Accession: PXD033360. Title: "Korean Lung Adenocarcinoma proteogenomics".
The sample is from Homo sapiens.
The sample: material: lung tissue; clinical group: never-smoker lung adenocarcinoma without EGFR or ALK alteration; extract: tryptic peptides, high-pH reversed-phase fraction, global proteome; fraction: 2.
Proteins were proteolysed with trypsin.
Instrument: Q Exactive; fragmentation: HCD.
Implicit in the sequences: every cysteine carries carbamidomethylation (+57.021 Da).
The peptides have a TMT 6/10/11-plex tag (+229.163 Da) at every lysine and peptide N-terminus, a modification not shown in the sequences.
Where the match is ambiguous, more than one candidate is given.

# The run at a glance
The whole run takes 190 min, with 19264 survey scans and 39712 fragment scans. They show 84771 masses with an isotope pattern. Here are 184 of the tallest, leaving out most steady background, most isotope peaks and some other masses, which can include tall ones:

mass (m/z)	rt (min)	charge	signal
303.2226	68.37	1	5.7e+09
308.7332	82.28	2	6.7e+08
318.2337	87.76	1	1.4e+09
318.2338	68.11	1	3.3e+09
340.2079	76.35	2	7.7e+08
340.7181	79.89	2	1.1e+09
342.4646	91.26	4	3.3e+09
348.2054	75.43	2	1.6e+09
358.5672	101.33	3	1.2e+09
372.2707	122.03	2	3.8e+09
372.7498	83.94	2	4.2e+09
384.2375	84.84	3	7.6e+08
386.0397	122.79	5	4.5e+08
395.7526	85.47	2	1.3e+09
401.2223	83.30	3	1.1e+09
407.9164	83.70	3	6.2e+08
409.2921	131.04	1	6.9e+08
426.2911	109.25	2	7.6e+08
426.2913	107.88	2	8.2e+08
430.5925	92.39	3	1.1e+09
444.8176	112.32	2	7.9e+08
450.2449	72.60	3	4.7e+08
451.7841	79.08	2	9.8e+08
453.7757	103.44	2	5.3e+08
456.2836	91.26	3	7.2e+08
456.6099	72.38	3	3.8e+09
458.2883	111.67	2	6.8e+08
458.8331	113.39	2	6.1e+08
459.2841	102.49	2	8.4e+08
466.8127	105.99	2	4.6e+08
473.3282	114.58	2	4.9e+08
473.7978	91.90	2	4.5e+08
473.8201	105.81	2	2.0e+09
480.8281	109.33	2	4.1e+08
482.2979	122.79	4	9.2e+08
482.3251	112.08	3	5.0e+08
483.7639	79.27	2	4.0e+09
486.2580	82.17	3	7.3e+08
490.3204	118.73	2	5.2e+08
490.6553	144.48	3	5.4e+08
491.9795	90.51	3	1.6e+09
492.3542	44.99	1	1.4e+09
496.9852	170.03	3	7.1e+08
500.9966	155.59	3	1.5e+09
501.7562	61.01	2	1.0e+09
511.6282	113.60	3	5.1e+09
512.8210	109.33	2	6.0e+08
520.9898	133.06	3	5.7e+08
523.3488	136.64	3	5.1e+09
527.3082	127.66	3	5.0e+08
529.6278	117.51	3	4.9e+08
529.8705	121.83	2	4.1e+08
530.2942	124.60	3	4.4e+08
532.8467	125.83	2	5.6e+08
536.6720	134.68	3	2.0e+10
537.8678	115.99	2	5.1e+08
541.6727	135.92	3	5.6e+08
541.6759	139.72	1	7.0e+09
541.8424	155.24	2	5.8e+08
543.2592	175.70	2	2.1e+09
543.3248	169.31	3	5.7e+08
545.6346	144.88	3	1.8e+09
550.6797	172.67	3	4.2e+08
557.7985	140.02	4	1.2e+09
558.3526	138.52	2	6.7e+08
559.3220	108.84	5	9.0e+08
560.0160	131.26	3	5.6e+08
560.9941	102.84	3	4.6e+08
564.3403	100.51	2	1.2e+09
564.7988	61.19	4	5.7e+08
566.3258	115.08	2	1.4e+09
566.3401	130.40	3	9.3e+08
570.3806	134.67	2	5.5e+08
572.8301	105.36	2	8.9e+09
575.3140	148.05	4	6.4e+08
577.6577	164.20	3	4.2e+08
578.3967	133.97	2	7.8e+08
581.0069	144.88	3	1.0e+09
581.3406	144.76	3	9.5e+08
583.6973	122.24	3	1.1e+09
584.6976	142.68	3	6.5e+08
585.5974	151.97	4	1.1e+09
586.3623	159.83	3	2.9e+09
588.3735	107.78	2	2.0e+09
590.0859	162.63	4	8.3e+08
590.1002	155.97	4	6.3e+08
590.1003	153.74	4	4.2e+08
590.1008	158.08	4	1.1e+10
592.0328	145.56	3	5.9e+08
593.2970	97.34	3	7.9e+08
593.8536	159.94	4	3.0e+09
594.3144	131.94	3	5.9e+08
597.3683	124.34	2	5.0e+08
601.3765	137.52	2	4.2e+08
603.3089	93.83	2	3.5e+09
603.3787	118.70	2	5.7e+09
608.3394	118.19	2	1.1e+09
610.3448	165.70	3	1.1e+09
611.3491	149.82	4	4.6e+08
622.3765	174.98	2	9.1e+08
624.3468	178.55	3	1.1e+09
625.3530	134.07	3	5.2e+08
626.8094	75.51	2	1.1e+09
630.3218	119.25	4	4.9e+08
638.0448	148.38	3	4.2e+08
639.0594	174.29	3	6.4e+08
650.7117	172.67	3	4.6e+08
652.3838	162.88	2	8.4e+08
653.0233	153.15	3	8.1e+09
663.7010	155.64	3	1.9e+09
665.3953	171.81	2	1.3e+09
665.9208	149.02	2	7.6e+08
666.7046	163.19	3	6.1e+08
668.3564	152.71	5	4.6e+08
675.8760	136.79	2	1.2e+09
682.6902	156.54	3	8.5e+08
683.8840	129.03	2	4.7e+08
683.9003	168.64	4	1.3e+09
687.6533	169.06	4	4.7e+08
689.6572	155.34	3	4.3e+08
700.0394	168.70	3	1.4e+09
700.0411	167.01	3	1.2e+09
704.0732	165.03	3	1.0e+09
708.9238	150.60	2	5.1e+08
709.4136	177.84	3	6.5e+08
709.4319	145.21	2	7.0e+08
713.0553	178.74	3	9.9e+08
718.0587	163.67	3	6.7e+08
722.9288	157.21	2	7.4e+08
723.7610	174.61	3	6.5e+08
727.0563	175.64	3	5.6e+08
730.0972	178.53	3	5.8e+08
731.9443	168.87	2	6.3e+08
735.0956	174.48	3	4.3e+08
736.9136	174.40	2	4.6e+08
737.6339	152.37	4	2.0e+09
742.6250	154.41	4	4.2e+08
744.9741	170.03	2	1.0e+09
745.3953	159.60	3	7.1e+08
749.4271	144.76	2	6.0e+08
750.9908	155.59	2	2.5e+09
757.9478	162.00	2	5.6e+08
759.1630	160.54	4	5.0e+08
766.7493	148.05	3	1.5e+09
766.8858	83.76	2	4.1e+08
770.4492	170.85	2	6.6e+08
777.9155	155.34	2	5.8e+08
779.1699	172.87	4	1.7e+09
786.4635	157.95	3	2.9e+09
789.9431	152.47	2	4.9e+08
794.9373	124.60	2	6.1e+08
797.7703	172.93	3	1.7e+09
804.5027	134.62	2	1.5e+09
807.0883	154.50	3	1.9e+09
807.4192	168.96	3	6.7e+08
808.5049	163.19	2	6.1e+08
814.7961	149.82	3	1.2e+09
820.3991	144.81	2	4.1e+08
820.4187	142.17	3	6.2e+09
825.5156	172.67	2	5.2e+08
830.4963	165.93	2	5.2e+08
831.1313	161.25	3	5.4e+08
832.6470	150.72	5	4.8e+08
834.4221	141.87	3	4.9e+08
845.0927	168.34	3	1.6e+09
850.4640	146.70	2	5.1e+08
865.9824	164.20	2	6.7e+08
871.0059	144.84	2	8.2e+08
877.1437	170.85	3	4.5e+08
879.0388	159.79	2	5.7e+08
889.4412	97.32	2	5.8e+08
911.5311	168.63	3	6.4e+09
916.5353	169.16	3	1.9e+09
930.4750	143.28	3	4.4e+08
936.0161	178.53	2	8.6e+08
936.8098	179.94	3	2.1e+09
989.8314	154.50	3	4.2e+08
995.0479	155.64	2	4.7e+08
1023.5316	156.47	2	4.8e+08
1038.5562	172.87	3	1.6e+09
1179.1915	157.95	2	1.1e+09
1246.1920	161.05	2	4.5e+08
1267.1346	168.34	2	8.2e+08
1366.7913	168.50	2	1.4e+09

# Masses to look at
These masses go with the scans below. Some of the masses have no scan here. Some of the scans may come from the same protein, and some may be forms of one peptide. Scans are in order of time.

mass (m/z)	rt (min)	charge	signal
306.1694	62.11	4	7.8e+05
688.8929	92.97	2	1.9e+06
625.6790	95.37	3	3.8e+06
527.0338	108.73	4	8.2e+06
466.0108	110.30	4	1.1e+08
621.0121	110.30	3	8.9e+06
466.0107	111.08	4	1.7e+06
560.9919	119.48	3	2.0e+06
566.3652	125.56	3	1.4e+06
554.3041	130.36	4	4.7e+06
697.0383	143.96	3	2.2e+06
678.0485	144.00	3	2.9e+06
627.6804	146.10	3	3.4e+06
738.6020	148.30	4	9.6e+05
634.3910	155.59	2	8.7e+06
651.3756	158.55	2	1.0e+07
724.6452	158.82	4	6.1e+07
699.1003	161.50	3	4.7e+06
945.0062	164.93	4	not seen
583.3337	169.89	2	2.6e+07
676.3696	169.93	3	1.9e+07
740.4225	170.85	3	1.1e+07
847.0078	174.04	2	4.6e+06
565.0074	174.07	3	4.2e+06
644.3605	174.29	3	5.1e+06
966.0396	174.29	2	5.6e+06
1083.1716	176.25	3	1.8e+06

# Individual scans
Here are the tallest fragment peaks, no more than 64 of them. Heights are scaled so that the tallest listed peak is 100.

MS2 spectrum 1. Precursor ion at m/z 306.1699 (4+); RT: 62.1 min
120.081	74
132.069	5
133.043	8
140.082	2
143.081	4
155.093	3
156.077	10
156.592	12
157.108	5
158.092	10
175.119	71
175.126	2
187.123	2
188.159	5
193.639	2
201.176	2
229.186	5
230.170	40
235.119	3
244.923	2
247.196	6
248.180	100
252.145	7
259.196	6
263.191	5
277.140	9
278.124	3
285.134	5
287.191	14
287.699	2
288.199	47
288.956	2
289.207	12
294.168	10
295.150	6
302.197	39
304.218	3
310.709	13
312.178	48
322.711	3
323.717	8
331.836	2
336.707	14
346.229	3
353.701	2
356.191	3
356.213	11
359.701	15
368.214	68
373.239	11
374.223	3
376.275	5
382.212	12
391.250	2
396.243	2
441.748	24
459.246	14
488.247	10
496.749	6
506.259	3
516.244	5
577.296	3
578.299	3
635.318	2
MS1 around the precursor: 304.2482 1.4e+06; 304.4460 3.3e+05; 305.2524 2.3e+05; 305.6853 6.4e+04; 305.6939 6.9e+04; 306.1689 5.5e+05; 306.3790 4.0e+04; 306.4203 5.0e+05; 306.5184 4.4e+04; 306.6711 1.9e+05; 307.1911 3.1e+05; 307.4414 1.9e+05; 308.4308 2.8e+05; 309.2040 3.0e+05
Plausible peptides: not identified

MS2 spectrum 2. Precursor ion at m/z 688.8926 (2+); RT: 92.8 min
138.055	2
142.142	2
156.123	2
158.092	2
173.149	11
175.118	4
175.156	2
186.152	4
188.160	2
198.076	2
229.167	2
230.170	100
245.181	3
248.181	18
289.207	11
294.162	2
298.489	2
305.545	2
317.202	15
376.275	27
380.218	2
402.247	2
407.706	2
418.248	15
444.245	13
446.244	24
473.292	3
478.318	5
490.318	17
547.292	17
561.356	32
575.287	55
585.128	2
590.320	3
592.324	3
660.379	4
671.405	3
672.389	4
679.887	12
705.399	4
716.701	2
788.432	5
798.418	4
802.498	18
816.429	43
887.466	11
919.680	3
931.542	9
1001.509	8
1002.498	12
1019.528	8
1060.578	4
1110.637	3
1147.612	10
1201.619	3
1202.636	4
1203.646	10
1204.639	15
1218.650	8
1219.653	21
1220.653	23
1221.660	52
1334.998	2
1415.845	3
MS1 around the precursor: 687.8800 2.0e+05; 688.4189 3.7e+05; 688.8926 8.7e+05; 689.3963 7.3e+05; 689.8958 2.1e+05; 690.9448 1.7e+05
Plausible peptides:
1) SEELQANK	99%
Peak labels: 230.170 (tag ion), 289.207 (a1), 317.202 (b1), 376.275 (y1), 418.248 (a2), 446.244 (b2), 473.292 (y2-17), 490.318 (y2), 547.292 (a3), 561.356 (y3), 575.287 (b3), 671.405 (y4-18), 672.389 (y4-17), 679.887 (parent-18(2+)), 788.432 (a5), 798.418 (b5-18), 802.498 (y5), 816.429 (b5), 887.466 (b6), 931.542 (y6), 1001.509 (b7), 1060.578 (y7)

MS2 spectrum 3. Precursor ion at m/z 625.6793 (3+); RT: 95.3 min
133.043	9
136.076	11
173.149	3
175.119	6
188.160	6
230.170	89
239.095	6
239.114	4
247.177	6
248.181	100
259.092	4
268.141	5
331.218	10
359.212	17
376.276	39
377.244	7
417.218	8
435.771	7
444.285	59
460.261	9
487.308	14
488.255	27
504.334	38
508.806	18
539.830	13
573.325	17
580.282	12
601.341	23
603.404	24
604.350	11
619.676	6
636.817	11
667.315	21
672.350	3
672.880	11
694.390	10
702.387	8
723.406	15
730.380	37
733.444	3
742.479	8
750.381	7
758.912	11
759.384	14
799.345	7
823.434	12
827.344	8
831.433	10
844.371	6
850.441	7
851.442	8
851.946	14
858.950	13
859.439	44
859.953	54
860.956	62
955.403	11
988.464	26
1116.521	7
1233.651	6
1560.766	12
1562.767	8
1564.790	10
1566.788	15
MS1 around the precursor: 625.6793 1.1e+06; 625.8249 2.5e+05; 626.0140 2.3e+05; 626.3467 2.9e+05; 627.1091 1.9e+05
Plausible peptides:
1) EELEEEQRVQK	99%
Peak labels: 230.170 (tag ion), 259.092 (int(EE)), 331.218 (a1), 359.212 (b1), 376.276 (y1), 435.771 (y5-17(2+)), 444.285 (y5(2+)), 460.261 (a2), 487.308 (y2-17), 488.255 (b2), 504.334 (y2), 508.806 (y6(2+)), 573.325 (y7(2+)), 601.341 (b3), 603.404 (y3), 619.676 (parent-18(3+)), 636.817 (b8(2+)), 694.390 (y9(2+)), 702.387 (a4), 730.380 (b4), 742.479 (y4-17), 750.381 (b10(2+)), 758.912 (y10(2+)), 988.464 (b6), 1116.521 (b7)

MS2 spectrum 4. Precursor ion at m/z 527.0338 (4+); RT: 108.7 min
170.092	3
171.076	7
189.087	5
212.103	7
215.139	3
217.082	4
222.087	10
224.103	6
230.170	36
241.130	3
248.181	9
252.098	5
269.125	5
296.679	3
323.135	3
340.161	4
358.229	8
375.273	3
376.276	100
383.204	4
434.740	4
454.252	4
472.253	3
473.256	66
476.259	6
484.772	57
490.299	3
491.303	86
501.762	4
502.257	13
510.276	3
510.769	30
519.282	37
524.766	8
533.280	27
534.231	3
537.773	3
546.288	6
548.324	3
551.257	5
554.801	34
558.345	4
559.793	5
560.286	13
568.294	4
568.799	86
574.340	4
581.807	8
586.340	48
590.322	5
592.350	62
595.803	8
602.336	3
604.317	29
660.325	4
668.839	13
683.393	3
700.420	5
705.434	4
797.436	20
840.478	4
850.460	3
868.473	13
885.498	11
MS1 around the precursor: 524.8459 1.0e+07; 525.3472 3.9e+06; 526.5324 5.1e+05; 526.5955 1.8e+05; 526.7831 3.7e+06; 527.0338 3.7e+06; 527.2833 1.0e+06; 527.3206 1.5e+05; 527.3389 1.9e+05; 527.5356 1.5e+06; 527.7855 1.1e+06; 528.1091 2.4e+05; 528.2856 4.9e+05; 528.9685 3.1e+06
Plausible peptides:
1) QDLPNAM(ox)NAAEITDK	90%
Peak labels: 189.087 (int(TD-28)), 212.103 (int(PN)), 215.139 (int(IT)), 217.082 (int(TD)), 230.170 (tag ion), 296.679 (y3(2+)), 358.229 (b1), 376.276 (y1), 473.256 (b2), 491.303 (y2), 558.345 (a3), 574.340 (y3-18), 586.340 (b3), 592.350 (y3), 683.393 (b4), 705.434 (y4), 797.436 (b5), 840.478 (a6), 850.460 (b6-18), 868.473 (b6)

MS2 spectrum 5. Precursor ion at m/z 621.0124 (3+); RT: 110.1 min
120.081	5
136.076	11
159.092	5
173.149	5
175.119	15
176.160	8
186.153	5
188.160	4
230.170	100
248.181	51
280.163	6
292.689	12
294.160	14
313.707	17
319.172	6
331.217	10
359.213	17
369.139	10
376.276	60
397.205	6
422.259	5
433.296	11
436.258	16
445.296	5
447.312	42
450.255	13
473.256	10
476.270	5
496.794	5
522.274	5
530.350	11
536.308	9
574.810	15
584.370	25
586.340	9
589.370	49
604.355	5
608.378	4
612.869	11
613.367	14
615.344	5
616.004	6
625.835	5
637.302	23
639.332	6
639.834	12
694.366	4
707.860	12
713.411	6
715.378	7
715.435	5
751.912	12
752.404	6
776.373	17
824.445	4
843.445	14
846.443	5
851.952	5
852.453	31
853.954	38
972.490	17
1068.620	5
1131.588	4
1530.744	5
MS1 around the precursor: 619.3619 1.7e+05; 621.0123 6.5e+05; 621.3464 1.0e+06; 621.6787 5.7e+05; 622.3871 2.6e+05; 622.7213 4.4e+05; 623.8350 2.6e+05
Plausible peptides:
1) EYDRLLEEHAK	99%
Peak labels: 136.076 (imm(Y)), 230.170 (tag ion), 292.689 (y3(2+)), 331.217 (a1), 359.213 (b1), 376.276 (y1), 397.205 (b4(2+)), 447.312 (y2), 522.274 (b2), 574.810 (b7(2+)), 584.370 (y3), 604.355 (y8-17(2+)), 612.869 (y8(2+)), 613.367 (y8(2+) 13C), 637.302 (b3), 639.332 (b8(2+)), 707.860 (b9(2+)), 713.411 (y4), 751.912 (y10(2+)), 776.373 (b4-17), 824.445 (y5-18), 1068.620 (y7), 1131.588 (b7-17)

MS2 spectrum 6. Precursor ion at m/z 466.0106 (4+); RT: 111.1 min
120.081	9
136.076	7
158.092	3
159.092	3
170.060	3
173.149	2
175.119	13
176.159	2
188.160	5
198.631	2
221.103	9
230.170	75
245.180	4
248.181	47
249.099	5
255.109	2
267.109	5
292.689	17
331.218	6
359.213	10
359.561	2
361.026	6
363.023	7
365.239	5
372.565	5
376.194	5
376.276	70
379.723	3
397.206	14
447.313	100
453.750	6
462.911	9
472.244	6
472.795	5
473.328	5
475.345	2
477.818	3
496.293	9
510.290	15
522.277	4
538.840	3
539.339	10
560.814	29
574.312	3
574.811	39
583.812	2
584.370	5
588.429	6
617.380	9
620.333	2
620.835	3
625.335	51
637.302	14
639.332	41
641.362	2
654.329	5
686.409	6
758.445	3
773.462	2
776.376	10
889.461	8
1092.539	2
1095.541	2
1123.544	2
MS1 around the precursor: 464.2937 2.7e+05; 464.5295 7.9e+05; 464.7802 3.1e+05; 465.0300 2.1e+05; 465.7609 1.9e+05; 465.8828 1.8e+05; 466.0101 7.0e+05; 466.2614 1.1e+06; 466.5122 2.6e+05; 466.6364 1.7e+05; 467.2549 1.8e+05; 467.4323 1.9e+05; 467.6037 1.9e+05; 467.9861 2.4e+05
Same neutral mass as scan 5, at another charge. Shared peaks include scan 5's b3, b4(2+), b7(2+), b8(2+), y1, y2, y3 and y3(2+).
Plausible peptides:
1) EYDRLLEEHAK	99%
Peak labels: 136.076 (imm(Y)), 230.170 (tag ion), 249.099 (int(EH-18)), 267.109 (int(EH)), 292.689 (y3(2+)), 331.218 (a1), 359.213 (b1), 376.276 (y1), 397.206 (b4(2+)), 447.313 (y2), 453.750 (b5(2+)), 472.244 (b9(3+)), 510.290 (b6(2+)), 522.277 (b2), 574.811 (b7(2+)), 584.370 (y3), 637.302 (b3), 639.332 (b8(2+)), 776.376 (b4-17), 889.461 (b5-17)

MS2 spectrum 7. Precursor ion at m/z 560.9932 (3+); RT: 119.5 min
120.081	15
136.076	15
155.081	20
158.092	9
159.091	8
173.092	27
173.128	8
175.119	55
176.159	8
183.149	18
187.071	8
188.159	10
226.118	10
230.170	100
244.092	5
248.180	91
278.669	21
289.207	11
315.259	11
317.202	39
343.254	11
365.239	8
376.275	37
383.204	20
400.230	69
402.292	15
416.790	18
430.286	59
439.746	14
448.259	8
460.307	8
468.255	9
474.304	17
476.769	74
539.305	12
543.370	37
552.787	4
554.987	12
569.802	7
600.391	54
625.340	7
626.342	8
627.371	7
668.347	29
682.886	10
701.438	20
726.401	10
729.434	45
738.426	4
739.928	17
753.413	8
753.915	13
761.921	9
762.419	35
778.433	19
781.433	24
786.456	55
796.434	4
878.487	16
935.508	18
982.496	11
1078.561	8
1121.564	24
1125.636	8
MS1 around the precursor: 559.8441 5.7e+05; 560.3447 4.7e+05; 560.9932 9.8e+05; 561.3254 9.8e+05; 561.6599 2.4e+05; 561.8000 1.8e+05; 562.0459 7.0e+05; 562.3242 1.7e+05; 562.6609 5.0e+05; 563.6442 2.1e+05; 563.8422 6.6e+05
Plausible peptides:
1) SLLGEGPLERPGAR	99%
Peak labels: 155.081 (int(GP)), 158.092 (y1-17), 175.119 (y1), 187.071 (int(GE)), 226.118 (int(PGA)), 230.170 (tag ion), 244.092 (int(GEG)), 278.669 (y5(2+)), 289.207 (a1), 317.202 (b1), 383.204 (y4-17), 400.230 (y4), 402.292 (a2), 430.286 (b2), 439.746 (y8-17(2+)), 448.259 (y8(2+)), 468.255 (y9-17(2+)), 476.769 (y9(2+)), 539.305 (y5-17), 543.370 (b3), 554.987 (parent-18(3+)), 569.802 (y11(2+)), 600.391 (b4), 626.342 (y12(2+)), 668.347 (y6-17), 682.886 (y13(2+)), 701.438 (a5), 729.434 (b5), 781.433 (y7-17), 786.456 (b6), 878.487 (y8-17), 935.508 (y9-17), 1121.564 (y11-17), 1125.636 (b9)

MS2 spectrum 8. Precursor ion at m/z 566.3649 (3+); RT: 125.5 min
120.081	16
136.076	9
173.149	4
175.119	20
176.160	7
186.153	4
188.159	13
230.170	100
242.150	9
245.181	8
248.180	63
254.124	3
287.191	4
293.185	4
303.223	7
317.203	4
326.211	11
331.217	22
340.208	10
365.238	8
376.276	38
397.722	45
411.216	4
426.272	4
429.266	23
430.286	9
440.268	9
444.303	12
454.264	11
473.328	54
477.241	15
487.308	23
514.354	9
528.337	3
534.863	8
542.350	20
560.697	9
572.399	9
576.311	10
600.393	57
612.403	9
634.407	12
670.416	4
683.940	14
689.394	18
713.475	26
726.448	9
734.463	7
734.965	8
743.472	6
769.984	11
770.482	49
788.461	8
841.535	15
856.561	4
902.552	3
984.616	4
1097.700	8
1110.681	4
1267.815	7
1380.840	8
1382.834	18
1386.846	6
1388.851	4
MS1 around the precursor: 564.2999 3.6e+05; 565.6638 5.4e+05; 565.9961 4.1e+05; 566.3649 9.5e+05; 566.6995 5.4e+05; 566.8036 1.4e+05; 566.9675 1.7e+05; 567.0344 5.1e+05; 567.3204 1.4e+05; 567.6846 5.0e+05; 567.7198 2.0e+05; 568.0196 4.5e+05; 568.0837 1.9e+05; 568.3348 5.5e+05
Plausible peptides:
1) TVGLIQLNRPK	99%
Peak labels: 230.170 (tag ion), 303.223 (a1), 331.217 (b1), 376.276 (y1), 430.286 (b2), 473.328 (y2), 487.308 (b3), 572.399 (a4), 600.393 (b4), 612.403 (y3-17), 634.407 (y9(2+)), 683.940 (y10(2+)), 713.475 (b5), 726.448 (y4-17), 743.472 (y4), 841.535 (b6), 856.561 (y5), 984.616 (y6), 1097.700 (y7), 1267.815 (y9)

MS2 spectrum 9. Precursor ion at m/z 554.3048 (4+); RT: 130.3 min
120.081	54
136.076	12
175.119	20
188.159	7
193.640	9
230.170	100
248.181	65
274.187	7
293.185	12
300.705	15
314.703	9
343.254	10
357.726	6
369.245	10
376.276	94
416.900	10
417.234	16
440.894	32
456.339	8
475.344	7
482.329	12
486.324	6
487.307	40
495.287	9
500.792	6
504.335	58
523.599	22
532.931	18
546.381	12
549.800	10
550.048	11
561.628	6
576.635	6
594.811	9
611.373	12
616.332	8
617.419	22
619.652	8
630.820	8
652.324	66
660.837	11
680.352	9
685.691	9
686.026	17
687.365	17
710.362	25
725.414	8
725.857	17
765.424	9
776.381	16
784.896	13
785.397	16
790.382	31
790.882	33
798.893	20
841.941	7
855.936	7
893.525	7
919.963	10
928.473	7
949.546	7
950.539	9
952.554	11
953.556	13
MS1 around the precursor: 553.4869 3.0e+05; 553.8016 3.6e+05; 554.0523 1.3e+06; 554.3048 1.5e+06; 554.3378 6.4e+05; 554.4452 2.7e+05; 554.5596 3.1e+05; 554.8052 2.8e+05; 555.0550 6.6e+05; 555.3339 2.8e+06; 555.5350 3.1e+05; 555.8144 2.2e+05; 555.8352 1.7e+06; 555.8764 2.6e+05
Plausible peptides:
1) RLENFCRDFELQK selected as M+1	99%
Peak labels: 120.081 (imm(F)), 193.640 (b1(2+)), 230.170 (tag ion), 314.703 (b3(2+)), 376.276 (y1), 440.894 (b8(3+)), 482.329 (b2-17), 486.324 (y2-18), 487.307 (y2-17), 504.335 (y2), 532.931 (b10(3+)), 549.800 (parent-17(4+)), 550.048 (parent-17(4+) 13C), 594.811 (b7-17(2+)), 611.373 (b3-17), 617.419 (y3), 652.324 (b8-17(2+)), 660.837 (b8(2+)), 725.414 (b4-17), 725.857 (b9-17(2+)), 784.896 (y10-17(2+)), 785.397 (y10-17(2+) 13C), 790.382 (b10-17(2+)), 790.882 (b10-17(2+) 13C), 798.893 (b10(2+)), 893.525 (y5)

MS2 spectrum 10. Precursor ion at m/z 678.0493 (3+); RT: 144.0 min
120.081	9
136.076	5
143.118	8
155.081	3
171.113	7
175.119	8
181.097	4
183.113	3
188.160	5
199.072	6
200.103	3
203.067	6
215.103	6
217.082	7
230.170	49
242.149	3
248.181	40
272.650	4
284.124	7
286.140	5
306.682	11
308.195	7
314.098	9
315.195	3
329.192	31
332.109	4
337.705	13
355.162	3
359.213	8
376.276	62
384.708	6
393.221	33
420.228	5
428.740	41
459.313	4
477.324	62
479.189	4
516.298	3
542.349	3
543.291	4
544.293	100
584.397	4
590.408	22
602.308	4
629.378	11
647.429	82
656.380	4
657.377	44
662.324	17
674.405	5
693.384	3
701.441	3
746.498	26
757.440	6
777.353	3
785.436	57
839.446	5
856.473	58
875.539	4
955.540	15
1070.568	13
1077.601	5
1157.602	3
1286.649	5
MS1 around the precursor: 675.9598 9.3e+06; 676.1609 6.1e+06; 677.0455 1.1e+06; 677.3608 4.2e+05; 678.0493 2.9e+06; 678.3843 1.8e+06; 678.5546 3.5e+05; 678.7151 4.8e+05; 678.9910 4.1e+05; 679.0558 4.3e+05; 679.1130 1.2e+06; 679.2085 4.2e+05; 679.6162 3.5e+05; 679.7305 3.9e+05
Plausible peptides:
1) EANIQAVDSEVGLTK	99%
Peak labels: 143.118 (int(AV-28)), 171.113 (int(AV)), 199.072 (int(SE-18)), 200.103 (int(QA)), 203.067 (int(DS)), 215.103 (int(VD)), 217.082 (int(SE)), 230.170 (tag ion), 242.149 (int(IQ)), 286.140 (int(AVD)), 314.098 (int(DSE-18)), 332.109 (int(DSE)), 359.213 (b1), 376.276 (y1), 459.313 (y2-18), 477.324 (y2), 516.298 (a3), 544.293 (b3), 590.408 (y3), 629.378 (a4), 647.429 (y4), 657.377 (b4), 746.498 (y5), 757.440 (a5), 785.436 (b5), 839.446 (b6-17), 856.473 (b6), 875.539 (y6), 955.540 (b7), 1070.568 (b8), 1077.601 (y8), 1157.602 (b9), 1286.649 (b10)

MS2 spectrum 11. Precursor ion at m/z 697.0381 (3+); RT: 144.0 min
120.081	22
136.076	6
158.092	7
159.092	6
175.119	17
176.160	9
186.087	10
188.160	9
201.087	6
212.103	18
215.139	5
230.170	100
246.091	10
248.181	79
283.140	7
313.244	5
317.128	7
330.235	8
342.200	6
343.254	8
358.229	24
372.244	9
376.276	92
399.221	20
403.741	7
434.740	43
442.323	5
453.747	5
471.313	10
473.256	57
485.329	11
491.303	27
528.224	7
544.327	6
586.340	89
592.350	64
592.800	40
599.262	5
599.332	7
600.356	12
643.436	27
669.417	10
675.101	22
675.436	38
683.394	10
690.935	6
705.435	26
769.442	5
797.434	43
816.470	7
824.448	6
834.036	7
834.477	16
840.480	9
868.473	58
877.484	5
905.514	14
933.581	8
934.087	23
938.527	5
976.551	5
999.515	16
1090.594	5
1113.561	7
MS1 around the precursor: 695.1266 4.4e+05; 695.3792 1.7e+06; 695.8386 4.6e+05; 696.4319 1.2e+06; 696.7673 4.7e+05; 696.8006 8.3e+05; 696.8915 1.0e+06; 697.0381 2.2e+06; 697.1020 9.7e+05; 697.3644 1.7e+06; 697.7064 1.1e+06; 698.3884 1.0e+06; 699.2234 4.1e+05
Against scan 4, this peptide measures about 16.01 Da lighter. The peaks in common include that scan's b3, b4, b5, b6, y1, y2, y3 and y4.
Plausible peptides:
1) QDLPNAMNAAEITDK	99%
Peak labels: 158.092 (int(NA-28)), 186.087 (int(NA)), 201.087 (int(AE)), 212.103 (int(PN)), 215.139 (int(IT)), 230.170 (tag ion), 246.091 (int(MN)), 283.140 (int(PNA)), 317.128 (int(NAM)), 330.235 (a1), 358.229 (b1), 376.276 (y1), 473.256 (b2), 491.303 (y2), 528.224 (int(PNAMN)), 586.340 (b3), 592.350 (y3), 599.262 (int(PNAMNA)), 683.394 (b4), 705.435 (y4), 769.442 (a5), 797.434 (b5), 816.470 (y5-18), 834.477 (y5), 840.480 (a6), 868.473 (b6), 905.514 (y6), 976.551 (y7), 999.515 (b7), 1090.594 (y8), 1113.561 (b8)

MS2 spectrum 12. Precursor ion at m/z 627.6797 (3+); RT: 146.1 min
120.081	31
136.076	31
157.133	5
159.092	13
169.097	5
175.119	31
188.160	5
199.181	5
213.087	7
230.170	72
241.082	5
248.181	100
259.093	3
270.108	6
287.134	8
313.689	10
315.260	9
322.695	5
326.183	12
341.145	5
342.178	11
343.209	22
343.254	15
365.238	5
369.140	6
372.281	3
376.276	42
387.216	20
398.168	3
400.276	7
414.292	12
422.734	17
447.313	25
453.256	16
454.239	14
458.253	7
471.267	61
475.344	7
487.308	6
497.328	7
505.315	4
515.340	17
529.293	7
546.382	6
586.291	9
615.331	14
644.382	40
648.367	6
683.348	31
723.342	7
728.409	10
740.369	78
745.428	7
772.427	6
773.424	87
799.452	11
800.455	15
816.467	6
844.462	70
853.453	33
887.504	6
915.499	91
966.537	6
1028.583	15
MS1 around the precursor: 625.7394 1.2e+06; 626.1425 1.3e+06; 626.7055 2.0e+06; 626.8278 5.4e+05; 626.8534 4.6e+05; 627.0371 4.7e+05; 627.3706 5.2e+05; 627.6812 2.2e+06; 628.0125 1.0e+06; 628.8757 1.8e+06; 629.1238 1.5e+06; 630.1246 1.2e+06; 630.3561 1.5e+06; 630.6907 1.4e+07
Plausible peptides:
1) IATEEAALLGPDQPAR	99%
Peak labels: 169.097 (int(PA)), 175.119 (y1), 213.087 (int(PD)), 230.170 (tag ion), 241.082 (int(EE-18)), 259.093 (int(EE)), 270.108 (int(GPD)), 315.260 (a1), 326.183 (y3-17), 341.145 (int(PDQ)), 342.178 (y6(2+)), 343.209 (y3), 343.254 (b1), 398.168 (int(GPDQ)), 414.292 (b2), 453.256 (y4-18), 454.239 (y4-17), 471.267 (y4), 497.328 (b3-18), 515.340 (b3), 586.291 (y5), 644.382 (b4), 683.348 (y6), 723.342 (y7-17), 740.369 (y7), 745.428 (a5), 773.424 (b5), 816.467 (a6), 844.462 (b6), 853.453 (y8), 887.504 (a7), 915.499 (b7), 966.537 (y9), 1028.583 (b8)

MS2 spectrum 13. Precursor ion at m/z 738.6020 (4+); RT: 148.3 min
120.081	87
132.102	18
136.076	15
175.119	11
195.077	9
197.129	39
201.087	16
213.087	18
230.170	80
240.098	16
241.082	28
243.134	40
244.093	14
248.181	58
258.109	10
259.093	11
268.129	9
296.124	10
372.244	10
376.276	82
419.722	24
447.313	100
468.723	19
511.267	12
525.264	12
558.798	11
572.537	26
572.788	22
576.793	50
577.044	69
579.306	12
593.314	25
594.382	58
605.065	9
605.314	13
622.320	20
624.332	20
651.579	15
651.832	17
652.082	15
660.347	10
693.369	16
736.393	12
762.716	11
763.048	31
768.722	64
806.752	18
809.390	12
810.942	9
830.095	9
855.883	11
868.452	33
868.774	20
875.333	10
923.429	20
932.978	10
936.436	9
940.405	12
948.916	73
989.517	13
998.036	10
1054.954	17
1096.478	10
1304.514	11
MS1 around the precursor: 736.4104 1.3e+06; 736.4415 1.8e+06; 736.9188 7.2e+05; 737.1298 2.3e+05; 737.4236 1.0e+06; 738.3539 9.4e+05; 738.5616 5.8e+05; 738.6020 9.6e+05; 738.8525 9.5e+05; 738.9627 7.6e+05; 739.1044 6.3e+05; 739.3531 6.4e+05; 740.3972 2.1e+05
Plausible peptides:
1) FTDSENVCQERDADPDTFFAK selected as M+1	90%
Peak labels: 120.081 (imm(F)), 230.170 (tag ion), 376.276 (y1), 447.313 (y2), 576.793 (y8-17(2+)), 593.314 (b3), 594.382 (y3), 809.390 (b5), 855.883 (b12(2+)), 923.429 (b6), 940.405 (b14-17(2+)), 948.916 (b14(2+)), 1054.954 (b16(2+)), 1096.478 (b17-18(2+))

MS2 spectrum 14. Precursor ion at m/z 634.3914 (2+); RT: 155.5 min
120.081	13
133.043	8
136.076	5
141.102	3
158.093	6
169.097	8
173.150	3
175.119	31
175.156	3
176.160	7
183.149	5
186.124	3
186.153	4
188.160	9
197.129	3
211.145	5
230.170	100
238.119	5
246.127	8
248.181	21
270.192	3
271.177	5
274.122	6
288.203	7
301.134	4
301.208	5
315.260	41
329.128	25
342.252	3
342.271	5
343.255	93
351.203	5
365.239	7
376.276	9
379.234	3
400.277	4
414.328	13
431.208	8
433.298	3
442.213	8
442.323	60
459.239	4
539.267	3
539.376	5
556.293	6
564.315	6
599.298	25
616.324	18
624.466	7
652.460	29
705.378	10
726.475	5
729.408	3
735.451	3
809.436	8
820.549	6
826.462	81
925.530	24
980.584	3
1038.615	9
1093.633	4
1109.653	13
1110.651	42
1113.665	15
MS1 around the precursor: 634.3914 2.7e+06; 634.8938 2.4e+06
Plausible peptides:
1) LVPLPACLR	99%
Peak labels: 133.043 (imm(C(cam))), 141.102 (int(PA-28)), 158.093 (y1-17), 169.097 (int(PA)), 175.119 (y1), 183.149 (int(PL-28)), 197.129 (int(VP)), 211.145 (int(PL)), 230.170 (tag ion), 246.127 (int(CL-28)), 270.192 (y2-18), 271.177 (y2-17), 274.122 (int(CL)), 288.203 (y2), 315.260 (a1), 329.128 (int(PAC)), 343.255 (b1), 379.234 (int(PLPA)), 414.328 (a2), 431.208 (y3-17), 442.213 (int(LPAC)), 442.323 (b2), 539.267 (int(PLPAC)), 539.376 (b3), 599.298 (y5-17), 616.324 (y5), 624.466 (a4), 652.460 (b4), 729.408 (y6), 809.436 (y7-17), 820.549 (b6), 826.462 (y7), 925.530 (y8), 980.584 (b7)

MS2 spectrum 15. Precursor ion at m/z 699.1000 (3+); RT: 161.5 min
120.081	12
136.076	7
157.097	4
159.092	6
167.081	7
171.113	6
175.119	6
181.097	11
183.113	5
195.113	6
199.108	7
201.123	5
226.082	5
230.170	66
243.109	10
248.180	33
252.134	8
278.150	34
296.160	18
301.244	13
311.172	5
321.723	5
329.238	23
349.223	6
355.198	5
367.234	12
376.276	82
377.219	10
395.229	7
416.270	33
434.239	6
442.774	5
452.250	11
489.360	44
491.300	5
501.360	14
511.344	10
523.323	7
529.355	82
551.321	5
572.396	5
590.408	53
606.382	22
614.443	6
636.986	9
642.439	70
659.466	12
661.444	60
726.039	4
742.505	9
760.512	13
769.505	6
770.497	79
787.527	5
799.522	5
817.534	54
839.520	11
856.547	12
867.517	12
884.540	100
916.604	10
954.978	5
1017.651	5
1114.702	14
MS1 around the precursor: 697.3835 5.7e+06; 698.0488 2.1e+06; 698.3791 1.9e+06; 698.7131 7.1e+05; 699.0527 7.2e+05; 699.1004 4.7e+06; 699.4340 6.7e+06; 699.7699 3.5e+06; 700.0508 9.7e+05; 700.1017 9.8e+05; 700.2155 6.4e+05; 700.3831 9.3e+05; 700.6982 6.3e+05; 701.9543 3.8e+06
Plausible peptides:
1) VSLLQNPPTVGVATLK	99%
Peak labels: 157.097 (int(VG)), 171.113 (int(VA)), 181.097 (int(PT-18)), 183.113 (int(SL-18)), 195.113 (int(PP)), 199.108 (int(PT)), 201.123 (int(SL)), 230.170 (tag ion), 243.109 (int(QN)), 278.150 (int(PPT-18)), 296.160 (int(PPT)), 301.244 (a1), 329.238 (b1), 355.198 (int(PTVG)), 376.276 (y1), 395.229 (int(PPTV)), 416.270 (b2), 452.250 (int(PPTVG)), 489.360 (y2), 501.360 (a3), 511.344 (b3-18), 529.355 (b3), 551.321 (int(PPTVGV)), 572.396 (y3-18), 590.408 (y3), 606.382 (y10(2+)), 614.443 (a4), 642.439 (b4), 661.444 (y4), 742.505 (y5-18), 760.512 (y5), 770.497 (b5), 799.522 (y6-18), 817.534 (y6), 856.547 (a6), 867.517 (b6-17), 884.540 (b6), 916.604 (y7), 1017.651 (y8), 1114.702 (y9)

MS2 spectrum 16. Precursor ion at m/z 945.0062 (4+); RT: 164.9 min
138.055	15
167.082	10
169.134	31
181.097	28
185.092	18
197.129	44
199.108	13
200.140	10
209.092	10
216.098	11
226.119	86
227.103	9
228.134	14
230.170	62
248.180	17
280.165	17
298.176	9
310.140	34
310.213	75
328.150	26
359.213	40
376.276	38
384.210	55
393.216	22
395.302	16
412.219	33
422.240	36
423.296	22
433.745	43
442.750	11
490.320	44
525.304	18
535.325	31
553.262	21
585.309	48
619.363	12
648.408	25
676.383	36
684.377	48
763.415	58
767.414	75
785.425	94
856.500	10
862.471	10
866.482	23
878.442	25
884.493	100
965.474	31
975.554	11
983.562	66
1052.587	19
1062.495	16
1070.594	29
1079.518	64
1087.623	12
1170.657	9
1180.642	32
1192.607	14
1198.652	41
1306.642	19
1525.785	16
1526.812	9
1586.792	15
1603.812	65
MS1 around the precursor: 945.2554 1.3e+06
Plausible peptides:
1) EPEVTVVSQPTEPQPVLIPSININSDSGENK selected as M+1	98%
Peak labels: 167.082 (int(PS-18)), 169.134 (int(PV-28)), 181.097 (int(PT-18)), 185.092 (int(PS)), 197.129 (int(PV)), 199.108 (int(PT)), 200.140 (int(IN-28)), 209.092 (int(PE-18)), 216.098 (int(SQ)), 226.119 (int(QP)), 227.103 (int(PE)), 228.134 (int(IN)), 230.170 (tag ion), 280.165 (int(IPS-18)), 298.176 (int(IPS)), 310.140 (int(PTE-18)), 310.213 (int(PVL)), 328.150 (int(PTE)), 359.213 (b1), 376.276 (y1), 412.219 (int(VSQP)), 422.240 (int(PQPV)), 423.296 (int(PVLI)), 490.320 (y2), 525.304 (int(PSINI)), 535.325 (int(PQPVL)), 553.262 (int(PTEPQ)), 585.309 (b3), 619.363 (y3), 648.408 (int(PQPVLI)), 676.383 (y4), 684.377 (b4), 763.415 (y5), 767.414 (b5-18), 785.425 (b5), 856.500 (a6), 866.482 (b6-18), 878.442 (y6), 884.493 (b6), 965.474 (y7), 983.562 (b7), 1052.587 (b8-18), 1062.495 (y8-17), 1070.594 (b8), 1079.518 (y8), 1170.657 (a9), 1180.642 (b9-18), 1192.607 (y9), 1198.652 (b9), 1306.642 (y10), 1525.785 (b12), 1586.792 (y13-17), 1603.812 (y13)

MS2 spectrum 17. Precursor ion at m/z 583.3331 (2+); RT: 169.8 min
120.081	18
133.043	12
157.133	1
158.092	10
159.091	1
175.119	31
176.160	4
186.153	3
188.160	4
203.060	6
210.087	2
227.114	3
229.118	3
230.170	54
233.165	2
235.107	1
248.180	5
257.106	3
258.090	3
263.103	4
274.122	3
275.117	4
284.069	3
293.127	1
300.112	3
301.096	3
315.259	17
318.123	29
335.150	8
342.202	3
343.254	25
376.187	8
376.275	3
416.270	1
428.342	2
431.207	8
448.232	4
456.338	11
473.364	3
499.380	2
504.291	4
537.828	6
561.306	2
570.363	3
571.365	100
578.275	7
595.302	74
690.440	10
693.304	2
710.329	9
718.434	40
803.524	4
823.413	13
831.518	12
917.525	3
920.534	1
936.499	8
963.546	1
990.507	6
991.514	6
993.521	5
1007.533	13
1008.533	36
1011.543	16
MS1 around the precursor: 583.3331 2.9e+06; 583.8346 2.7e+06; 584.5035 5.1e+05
Plausible peptides:
1) ILDFICR	85%
2) LLDFLCR	10%
The sequence fits with Ile and with Leu.
Peak labels (first sequence): 120.081 (imm(F)), 133.043 (imm(C(cam))), 158.092 (y1-17), 175.119 (y1), 229.118 (int(LD)), 230.170 (tag ion), 235.107 (int(DF-28)), 263.103 (int(DF)), 274.122 (int(IC)), 315.259 (a1), 318.123 (y2-17), 335.150 (y2), 343.254 (b1), 376.187 (int(LDF)), 428.342 (a2), 431.207 (y3-17), 448.232 (y3), 456.338 (b2), 571.365 (b3), 578.275 (y4-17), 595.302 (y4), 690.440 (a4), 693.304 (y5-17), 710.329 (y5), 718.434 (b4), 803.524 (a5), 823.413 (y6), 831.518 (b5)

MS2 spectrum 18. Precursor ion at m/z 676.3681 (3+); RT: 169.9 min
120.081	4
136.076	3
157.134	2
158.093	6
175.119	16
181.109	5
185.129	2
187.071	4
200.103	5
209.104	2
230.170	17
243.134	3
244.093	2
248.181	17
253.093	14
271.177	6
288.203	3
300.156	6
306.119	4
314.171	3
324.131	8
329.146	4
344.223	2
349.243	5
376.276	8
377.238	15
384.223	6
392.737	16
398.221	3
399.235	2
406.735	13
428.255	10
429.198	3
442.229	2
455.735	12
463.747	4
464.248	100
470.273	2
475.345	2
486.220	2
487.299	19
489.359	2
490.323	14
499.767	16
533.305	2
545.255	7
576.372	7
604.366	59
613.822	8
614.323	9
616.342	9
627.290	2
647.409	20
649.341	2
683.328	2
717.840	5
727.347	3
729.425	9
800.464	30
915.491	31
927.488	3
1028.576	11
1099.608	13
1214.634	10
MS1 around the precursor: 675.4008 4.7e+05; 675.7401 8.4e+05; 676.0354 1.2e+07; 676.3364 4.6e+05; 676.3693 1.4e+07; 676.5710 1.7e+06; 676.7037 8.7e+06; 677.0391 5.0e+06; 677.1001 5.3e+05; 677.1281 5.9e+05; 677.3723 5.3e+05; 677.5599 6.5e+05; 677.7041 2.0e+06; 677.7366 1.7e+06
Plausible peptides:
1) FLNAHDAIDALEAQLR selected as M+1	99%
Peak labels: 120.081 (imm(F)), 157.134 (int(AI-28)), 158.093 (y1-17), 175.119 (y1), 181.109 (int(AH-28)), 185.129 (int(AI)), 187.071 (int(DA)), 200.103 (int(AQ)), 209.104 (int(AH)), 230.170 (tag ion), 243.134 (int(LE)), 253.093 (int(HD)), 271.177 (y2-17), 288.203 (y2), 300.156 (int(DAI)), 314.171 (int(ALE)), 324.131 (int(AHD)), 329.146 (int(EAQ)), 349.243 (a1), 377.238 (b1), 398.221 (b5-17(2+)), 399.235 (y3-17), 406.735 (b5(2+)), 429.198 (int(DALE)), 442.229 (int(LEAQ)), 455.735 (b6-17(2+)), 464.248 (b6(2+)), 470.273 (y4-17), 487.299 (y4), 490.323 (b2), 499.767 (b7(2+)), 576.372 (a3), 604.366 (b3), 613.822 (b9(2+)), 614.323 (b9(2+) 13C), 616.342 (y5), 649.341 (b10(2+)), 729.425 (y6), 800.464 (y7), 915.491 (y8), 927.488 (b6), 1028.576 (y9), 1099.608 (y10), 1214.634 (y11)

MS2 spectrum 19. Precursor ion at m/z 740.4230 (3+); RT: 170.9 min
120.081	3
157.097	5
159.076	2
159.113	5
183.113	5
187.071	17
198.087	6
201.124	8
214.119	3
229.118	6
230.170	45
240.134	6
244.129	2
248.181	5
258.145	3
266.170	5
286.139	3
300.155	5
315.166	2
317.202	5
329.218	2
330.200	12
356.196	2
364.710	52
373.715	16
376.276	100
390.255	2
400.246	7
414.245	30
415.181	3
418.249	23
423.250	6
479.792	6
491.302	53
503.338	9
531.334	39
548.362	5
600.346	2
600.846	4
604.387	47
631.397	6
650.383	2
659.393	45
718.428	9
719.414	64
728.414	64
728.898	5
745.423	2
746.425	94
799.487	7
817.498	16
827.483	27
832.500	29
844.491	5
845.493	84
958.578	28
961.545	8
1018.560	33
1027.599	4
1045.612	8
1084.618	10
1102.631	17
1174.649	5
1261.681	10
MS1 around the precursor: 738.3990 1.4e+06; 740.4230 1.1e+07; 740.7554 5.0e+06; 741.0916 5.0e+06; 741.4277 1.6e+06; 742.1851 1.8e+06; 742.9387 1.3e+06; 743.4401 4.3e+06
Plausible peptides:
1) STLQSVISGVGELDLDK	99%
Peak labels: 157.097 (int(GV)), 159.076 (int(GE-28)), 183.113 (int(IS-18)), 187.071 (int(GE)), 201.124 (int(IS)), 214.119 (int(GVG)), 229.118 (int(LD)), 230.170 (tag ion), 240.134 (int(ISG-18)), 244.129 (int(SGV)), 258.145 (int(ISG)), 286.139 (int(VGE)), 300.155 (int(GEL)), 315.166 (int(QSV)), 317.202 (b1), 376.276 (y1), 390.255 (a2), 415.181 (int(GELD)), 418.249 (b2), 491.302 (y2), 503.338 (a3), 531.334 (b3), 604.387 (y3), 631.397 (a4), 659.393 (b4), 718.428 (a5), 719.414 (y4), 728.414 (b5-18), 746.425 (b5), 817.498 (a6), 827.483 (b6-18), 832.500 (y5), 845.493 (b6), 958.578 (b7), 961.545 (y6), 1018.560 (y7), 1027.599 (b8-18), 1045.612 (b8), 1084.618 (b9-18), 1102.631 (b9), 1174.649 (y9), 1261.681 (y10)

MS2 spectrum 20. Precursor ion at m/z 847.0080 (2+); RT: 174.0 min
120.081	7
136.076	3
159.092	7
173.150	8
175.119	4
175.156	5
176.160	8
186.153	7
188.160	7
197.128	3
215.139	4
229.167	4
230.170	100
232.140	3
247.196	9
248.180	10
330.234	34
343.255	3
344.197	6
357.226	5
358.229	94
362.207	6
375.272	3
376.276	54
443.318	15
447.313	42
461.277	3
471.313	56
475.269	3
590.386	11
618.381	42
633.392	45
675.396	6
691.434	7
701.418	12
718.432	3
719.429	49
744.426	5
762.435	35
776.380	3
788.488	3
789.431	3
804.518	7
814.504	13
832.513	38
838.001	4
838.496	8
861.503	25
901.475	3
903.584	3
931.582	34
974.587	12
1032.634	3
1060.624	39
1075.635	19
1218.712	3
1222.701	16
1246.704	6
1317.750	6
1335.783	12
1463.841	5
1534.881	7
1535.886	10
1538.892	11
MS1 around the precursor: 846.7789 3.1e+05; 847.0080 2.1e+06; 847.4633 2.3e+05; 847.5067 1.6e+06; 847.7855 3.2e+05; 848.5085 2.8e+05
Plausible peptides:
1) QLFTLVEWAK	99%
Peak labels: 120.081 (imm(F)), 159.092 (imm(W)), 197.128 (int(TL-18)), 215.139 (int(TL)), 230.170 (tag ion), 330.234 (a1), 344.197 (int(LFT-18)), 358.229 (b1), 362.207 (int(LFT)), 376.276 (y1), 443.318 (a2), 447.313 (y2), 461.277 (int(FTLV)), 471.313 (b2), 590.386 (a3), 618.381 (b3), 633.392 (y3), 691.434 (a4), 701.418 (b4-18), 719.429 (b4), 744.426 (y4-18), 762.435 (y4), 804.518 (a5), 814.504 (b5-18), 832.513 (b5), 838.001 (parent-18(2+)), 838.496 (parent-17(2+)), 861.503 (y5), 903.584 (a6), 931.582 (b6), 974.587 (y6), 1032.634 (a7), 1060.624 (b7), 1075.635 (y7), 1218.712 (a8), 1222.701 (y8), 1246.704 (b8), 1317.750 (b9), 1335.783 (y9)

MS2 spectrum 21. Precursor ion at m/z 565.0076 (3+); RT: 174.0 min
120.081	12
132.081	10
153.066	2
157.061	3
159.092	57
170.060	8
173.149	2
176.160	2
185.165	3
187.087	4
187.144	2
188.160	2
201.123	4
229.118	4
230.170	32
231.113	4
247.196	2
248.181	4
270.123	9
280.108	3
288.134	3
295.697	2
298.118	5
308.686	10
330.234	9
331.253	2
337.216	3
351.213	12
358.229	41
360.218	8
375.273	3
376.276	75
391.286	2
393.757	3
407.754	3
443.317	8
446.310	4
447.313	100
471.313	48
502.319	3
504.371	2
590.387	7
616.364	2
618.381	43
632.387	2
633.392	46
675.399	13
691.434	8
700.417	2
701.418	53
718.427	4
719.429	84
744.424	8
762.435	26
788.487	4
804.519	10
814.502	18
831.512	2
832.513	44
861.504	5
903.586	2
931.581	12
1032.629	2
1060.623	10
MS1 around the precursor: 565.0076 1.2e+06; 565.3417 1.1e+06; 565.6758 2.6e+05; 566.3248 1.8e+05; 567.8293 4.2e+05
Same neutral mass as scan 20, in a different charge state and at about the same time. Shared peaks include scan 20's b5, b6, b7, y1, y2, y3, y4 and y5.
Plausible peptides:
1) QLFTLVEWAK	99%
Peak labels: 120.081 (imm(F)), 159.092 (imm(W)), 201.123 (int(VE-28)), 229.118 (int(VE)), 230.170 (tag ion), 308.686 (y3-17(2+)), 330.234 (a1), 358.229 (b1), 376.276 (y1), 443.317 (a2), 447.313 (y2), 471.313 (b2), 590.387 (a3), 616.364 (y3-17), 618.381 (b3), 633.392 (y3), 691.434 (a4), 701.418 (b4-18), 719.429 (b4), 744.424 (y4-18), 762.435 (y4), 804.519 (a5), 814.502 (b5-18), 832.513 (b5), 861.504 (y5), 903.586 (a6), 931.581 (b6), 1032.629 (a7), 1060.623 (b7)

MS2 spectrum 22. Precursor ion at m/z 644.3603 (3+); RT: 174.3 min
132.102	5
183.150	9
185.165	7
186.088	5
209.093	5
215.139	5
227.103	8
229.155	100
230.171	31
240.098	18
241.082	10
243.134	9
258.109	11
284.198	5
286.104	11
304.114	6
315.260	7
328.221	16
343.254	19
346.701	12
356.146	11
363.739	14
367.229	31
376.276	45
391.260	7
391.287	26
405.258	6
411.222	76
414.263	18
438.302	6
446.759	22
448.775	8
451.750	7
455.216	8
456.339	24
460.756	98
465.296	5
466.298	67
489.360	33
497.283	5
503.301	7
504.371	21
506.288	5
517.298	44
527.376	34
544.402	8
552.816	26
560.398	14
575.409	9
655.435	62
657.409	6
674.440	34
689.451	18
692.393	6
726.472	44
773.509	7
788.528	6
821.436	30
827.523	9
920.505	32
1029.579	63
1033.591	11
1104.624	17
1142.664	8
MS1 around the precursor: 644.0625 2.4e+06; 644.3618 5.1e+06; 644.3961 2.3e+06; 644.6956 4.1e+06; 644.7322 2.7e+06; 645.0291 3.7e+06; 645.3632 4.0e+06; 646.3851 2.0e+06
Plausible peptides:
1) HVPEEVLAVLEQEPI	99%
Peak labels: 132.102 (y1), 209.093 (int(PE-18)), 215.139 (int(LE-28)), 227.103 (int(PE)), 229.155 (y2), 230.171 (tag ion), 240.098 (int(EQ-18)), 243.134 (int(LE)), 258.109 (int(EQ)), 284.198 (int(VLA)), 346.701 (b4(2+)), 356.146 (int(PEE)), 367.229 (b1), 411.222 (b5(2+)), 438.302 (a2), 451.750 (b6-18(2+)), 455.216 (int(VPEE)), 460.756 (b6(2+)), 466.298 (b2), 517.298 (b7(2+)), 552.816 (b8(2+)), 692.393 (b4), 821.436 (b5), 920.505 (b6), 1033.591 (b7), 1104.624 (b8)

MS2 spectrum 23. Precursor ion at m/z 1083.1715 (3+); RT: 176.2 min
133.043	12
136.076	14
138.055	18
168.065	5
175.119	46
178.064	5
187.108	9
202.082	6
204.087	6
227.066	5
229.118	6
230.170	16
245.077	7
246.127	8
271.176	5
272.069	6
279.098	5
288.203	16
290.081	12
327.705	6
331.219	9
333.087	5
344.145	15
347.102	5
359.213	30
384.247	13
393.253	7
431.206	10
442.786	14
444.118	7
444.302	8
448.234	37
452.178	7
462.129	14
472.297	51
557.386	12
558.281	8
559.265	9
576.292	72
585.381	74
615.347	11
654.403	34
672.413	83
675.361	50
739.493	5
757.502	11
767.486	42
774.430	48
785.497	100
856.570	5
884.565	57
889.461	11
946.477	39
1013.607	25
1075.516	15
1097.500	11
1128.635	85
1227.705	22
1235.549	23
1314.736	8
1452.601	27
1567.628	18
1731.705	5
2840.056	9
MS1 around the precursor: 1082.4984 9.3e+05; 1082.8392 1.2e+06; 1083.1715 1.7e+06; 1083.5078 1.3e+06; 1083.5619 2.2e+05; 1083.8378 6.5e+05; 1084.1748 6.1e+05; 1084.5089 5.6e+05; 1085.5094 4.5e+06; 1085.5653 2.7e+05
Plausible peptides:
1) ELISLVEDVSSNYDGCCEGDVVQCIR selected as M+2	98%
Peak labels: 133.043 (imm(C(cam))), 136.076 (imm(Y)), 175.119 (y1), 187.108 (int(VS)), 202.082 (int(SN)), 227.066 (int(ED-18)), 229.118 (int(VE)), 230.170 (tag ion), 245.077 (int(ED)), 271.176 (y2-17), 272.069 (int(CE-18)), 279.098 (int(YD)), 288.203 (y2), 290.081 (int(CE)), 331.219 (a1), 333.087 (int(DGC)), 344.145 (int(VED)), 347.102 (int(CEG)), 359.213 (b1), 431.206 (y3-17), 444.302 (a2), 448.234 (y3), 452.178 (int(SSNY)), 462.129 (int(CEGD)), 472.297 (b2), 557.386 (a3), 558.281 (y4-18), 559.265 (y4-17), 576.292 (y4), 585.381 (b3), 654.403 (b4-18), 672.413 (b4), 675.361 (y5), 757.502 (a5), 767.486 (b5-18), 774.430 (y6), 785.497 (b5), 856.570 (a6), 884.565 (b6), 889.461 (y7), 946.477 (y8), 1013.607 (b7), 1075.516 (y9), 1128.635 (b8), 1227.705 (b9), 1235.549 (y10), 1314.736 (b10), 1452.601 (y12), 1567.628 (y13)

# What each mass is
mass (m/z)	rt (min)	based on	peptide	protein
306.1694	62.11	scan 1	unlabelled	-
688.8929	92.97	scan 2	SEELQANK	Immunoglobulin lambda-1 light chain (P0DOX8) (or a close relative)
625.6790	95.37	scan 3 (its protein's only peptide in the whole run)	EELEEEQRVQK	MXRA7 (rests on one peptide)
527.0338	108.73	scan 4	QDLPNAM(ox)NAAEITDK	ARF1 (or a close relative)
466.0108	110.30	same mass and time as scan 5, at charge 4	EYDRLLEEHAK	BCAP31
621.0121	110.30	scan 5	EYDRLLEEHAK	BCAP31
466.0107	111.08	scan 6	EYDRLLEEHAK	BCAP31
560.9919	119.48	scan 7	SLLGEGPLERPGAR	TEP1
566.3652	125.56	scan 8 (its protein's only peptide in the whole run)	TVGLIQLNRPK	ECHS1 (rests on one peptide)
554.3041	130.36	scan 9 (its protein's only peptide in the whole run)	RLENFCRDFELQK selected as M+1	FARP1 (rests on one peptide)
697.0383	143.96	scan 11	QDLPNAMNAAEITDK	ARF1 (or a close relative)
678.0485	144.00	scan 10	EANIQAVDSEVGLTK	SLK
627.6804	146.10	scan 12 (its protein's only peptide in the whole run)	IATEEAALLGPDQPAR	HIVEP2 (rests on one peptide)
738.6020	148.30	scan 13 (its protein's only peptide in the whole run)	FTDSENVCQERDADPDTFFAK selected as M+1	AFM (rests on one peptide)
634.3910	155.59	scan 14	LVPLPACLR	TEP1
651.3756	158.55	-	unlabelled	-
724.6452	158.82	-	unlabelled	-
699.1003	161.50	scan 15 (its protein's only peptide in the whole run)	VSLLQNPPTVGVATLK	VSIG2 (rests on one peptide)
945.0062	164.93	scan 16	EPEVTVVSQPTEPQPVLIPSININSDSGENK selected as M+1	SLK
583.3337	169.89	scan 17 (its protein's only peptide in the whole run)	ILDFICR	PELP1 (or a close relative) (rests on one peptide)
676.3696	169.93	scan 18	FLNAHDAIDALEAQLR selected as M+1	TEP1
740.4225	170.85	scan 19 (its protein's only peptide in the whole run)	STLQSVISGVGELDLDK	CEP41 (rests on one peptide)
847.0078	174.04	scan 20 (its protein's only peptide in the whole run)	QLFTLVEWAK	RXRB (or a close relative) (rests on one peptide)
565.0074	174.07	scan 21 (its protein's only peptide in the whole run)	QLFTLVEWAK	RXRB (or a close relative) (rests on one peptide)
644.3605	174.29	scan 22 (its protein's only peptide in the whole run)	HVPEEVLAVLEQEPI	BLMH (rests on one peptide)
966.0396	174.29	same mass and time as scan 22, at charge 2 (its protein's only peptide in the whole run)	HVPEEVLAVLEQEPI	BLMH (rests on one peptide)
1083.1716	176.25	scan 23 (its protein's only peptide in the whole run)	ELISLVEDVSSNYDGCCEGDVVQCIR selected as M+2	AFM (rests on one peptide)

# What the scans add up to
- Scans 7, 14 and 18: 3 peptides of Telomerase protein component 1 (TEP1, Q99973). These scans cover residues 354-362, 566-581 and 1475-1488 of its 2627 residues.
- Scans 10 and 16: 2 peptides of STE20-like serine/threonine-protein kinase (SLK, Q9H2G2). These scans cover residues 510-524 and 693-723 of its 1235 residues.
- Scans 13 and 23: 2 peptides of Afamin (AFM, P43652). These scans cover residues 254-279 and 333-353 of its 599 residues.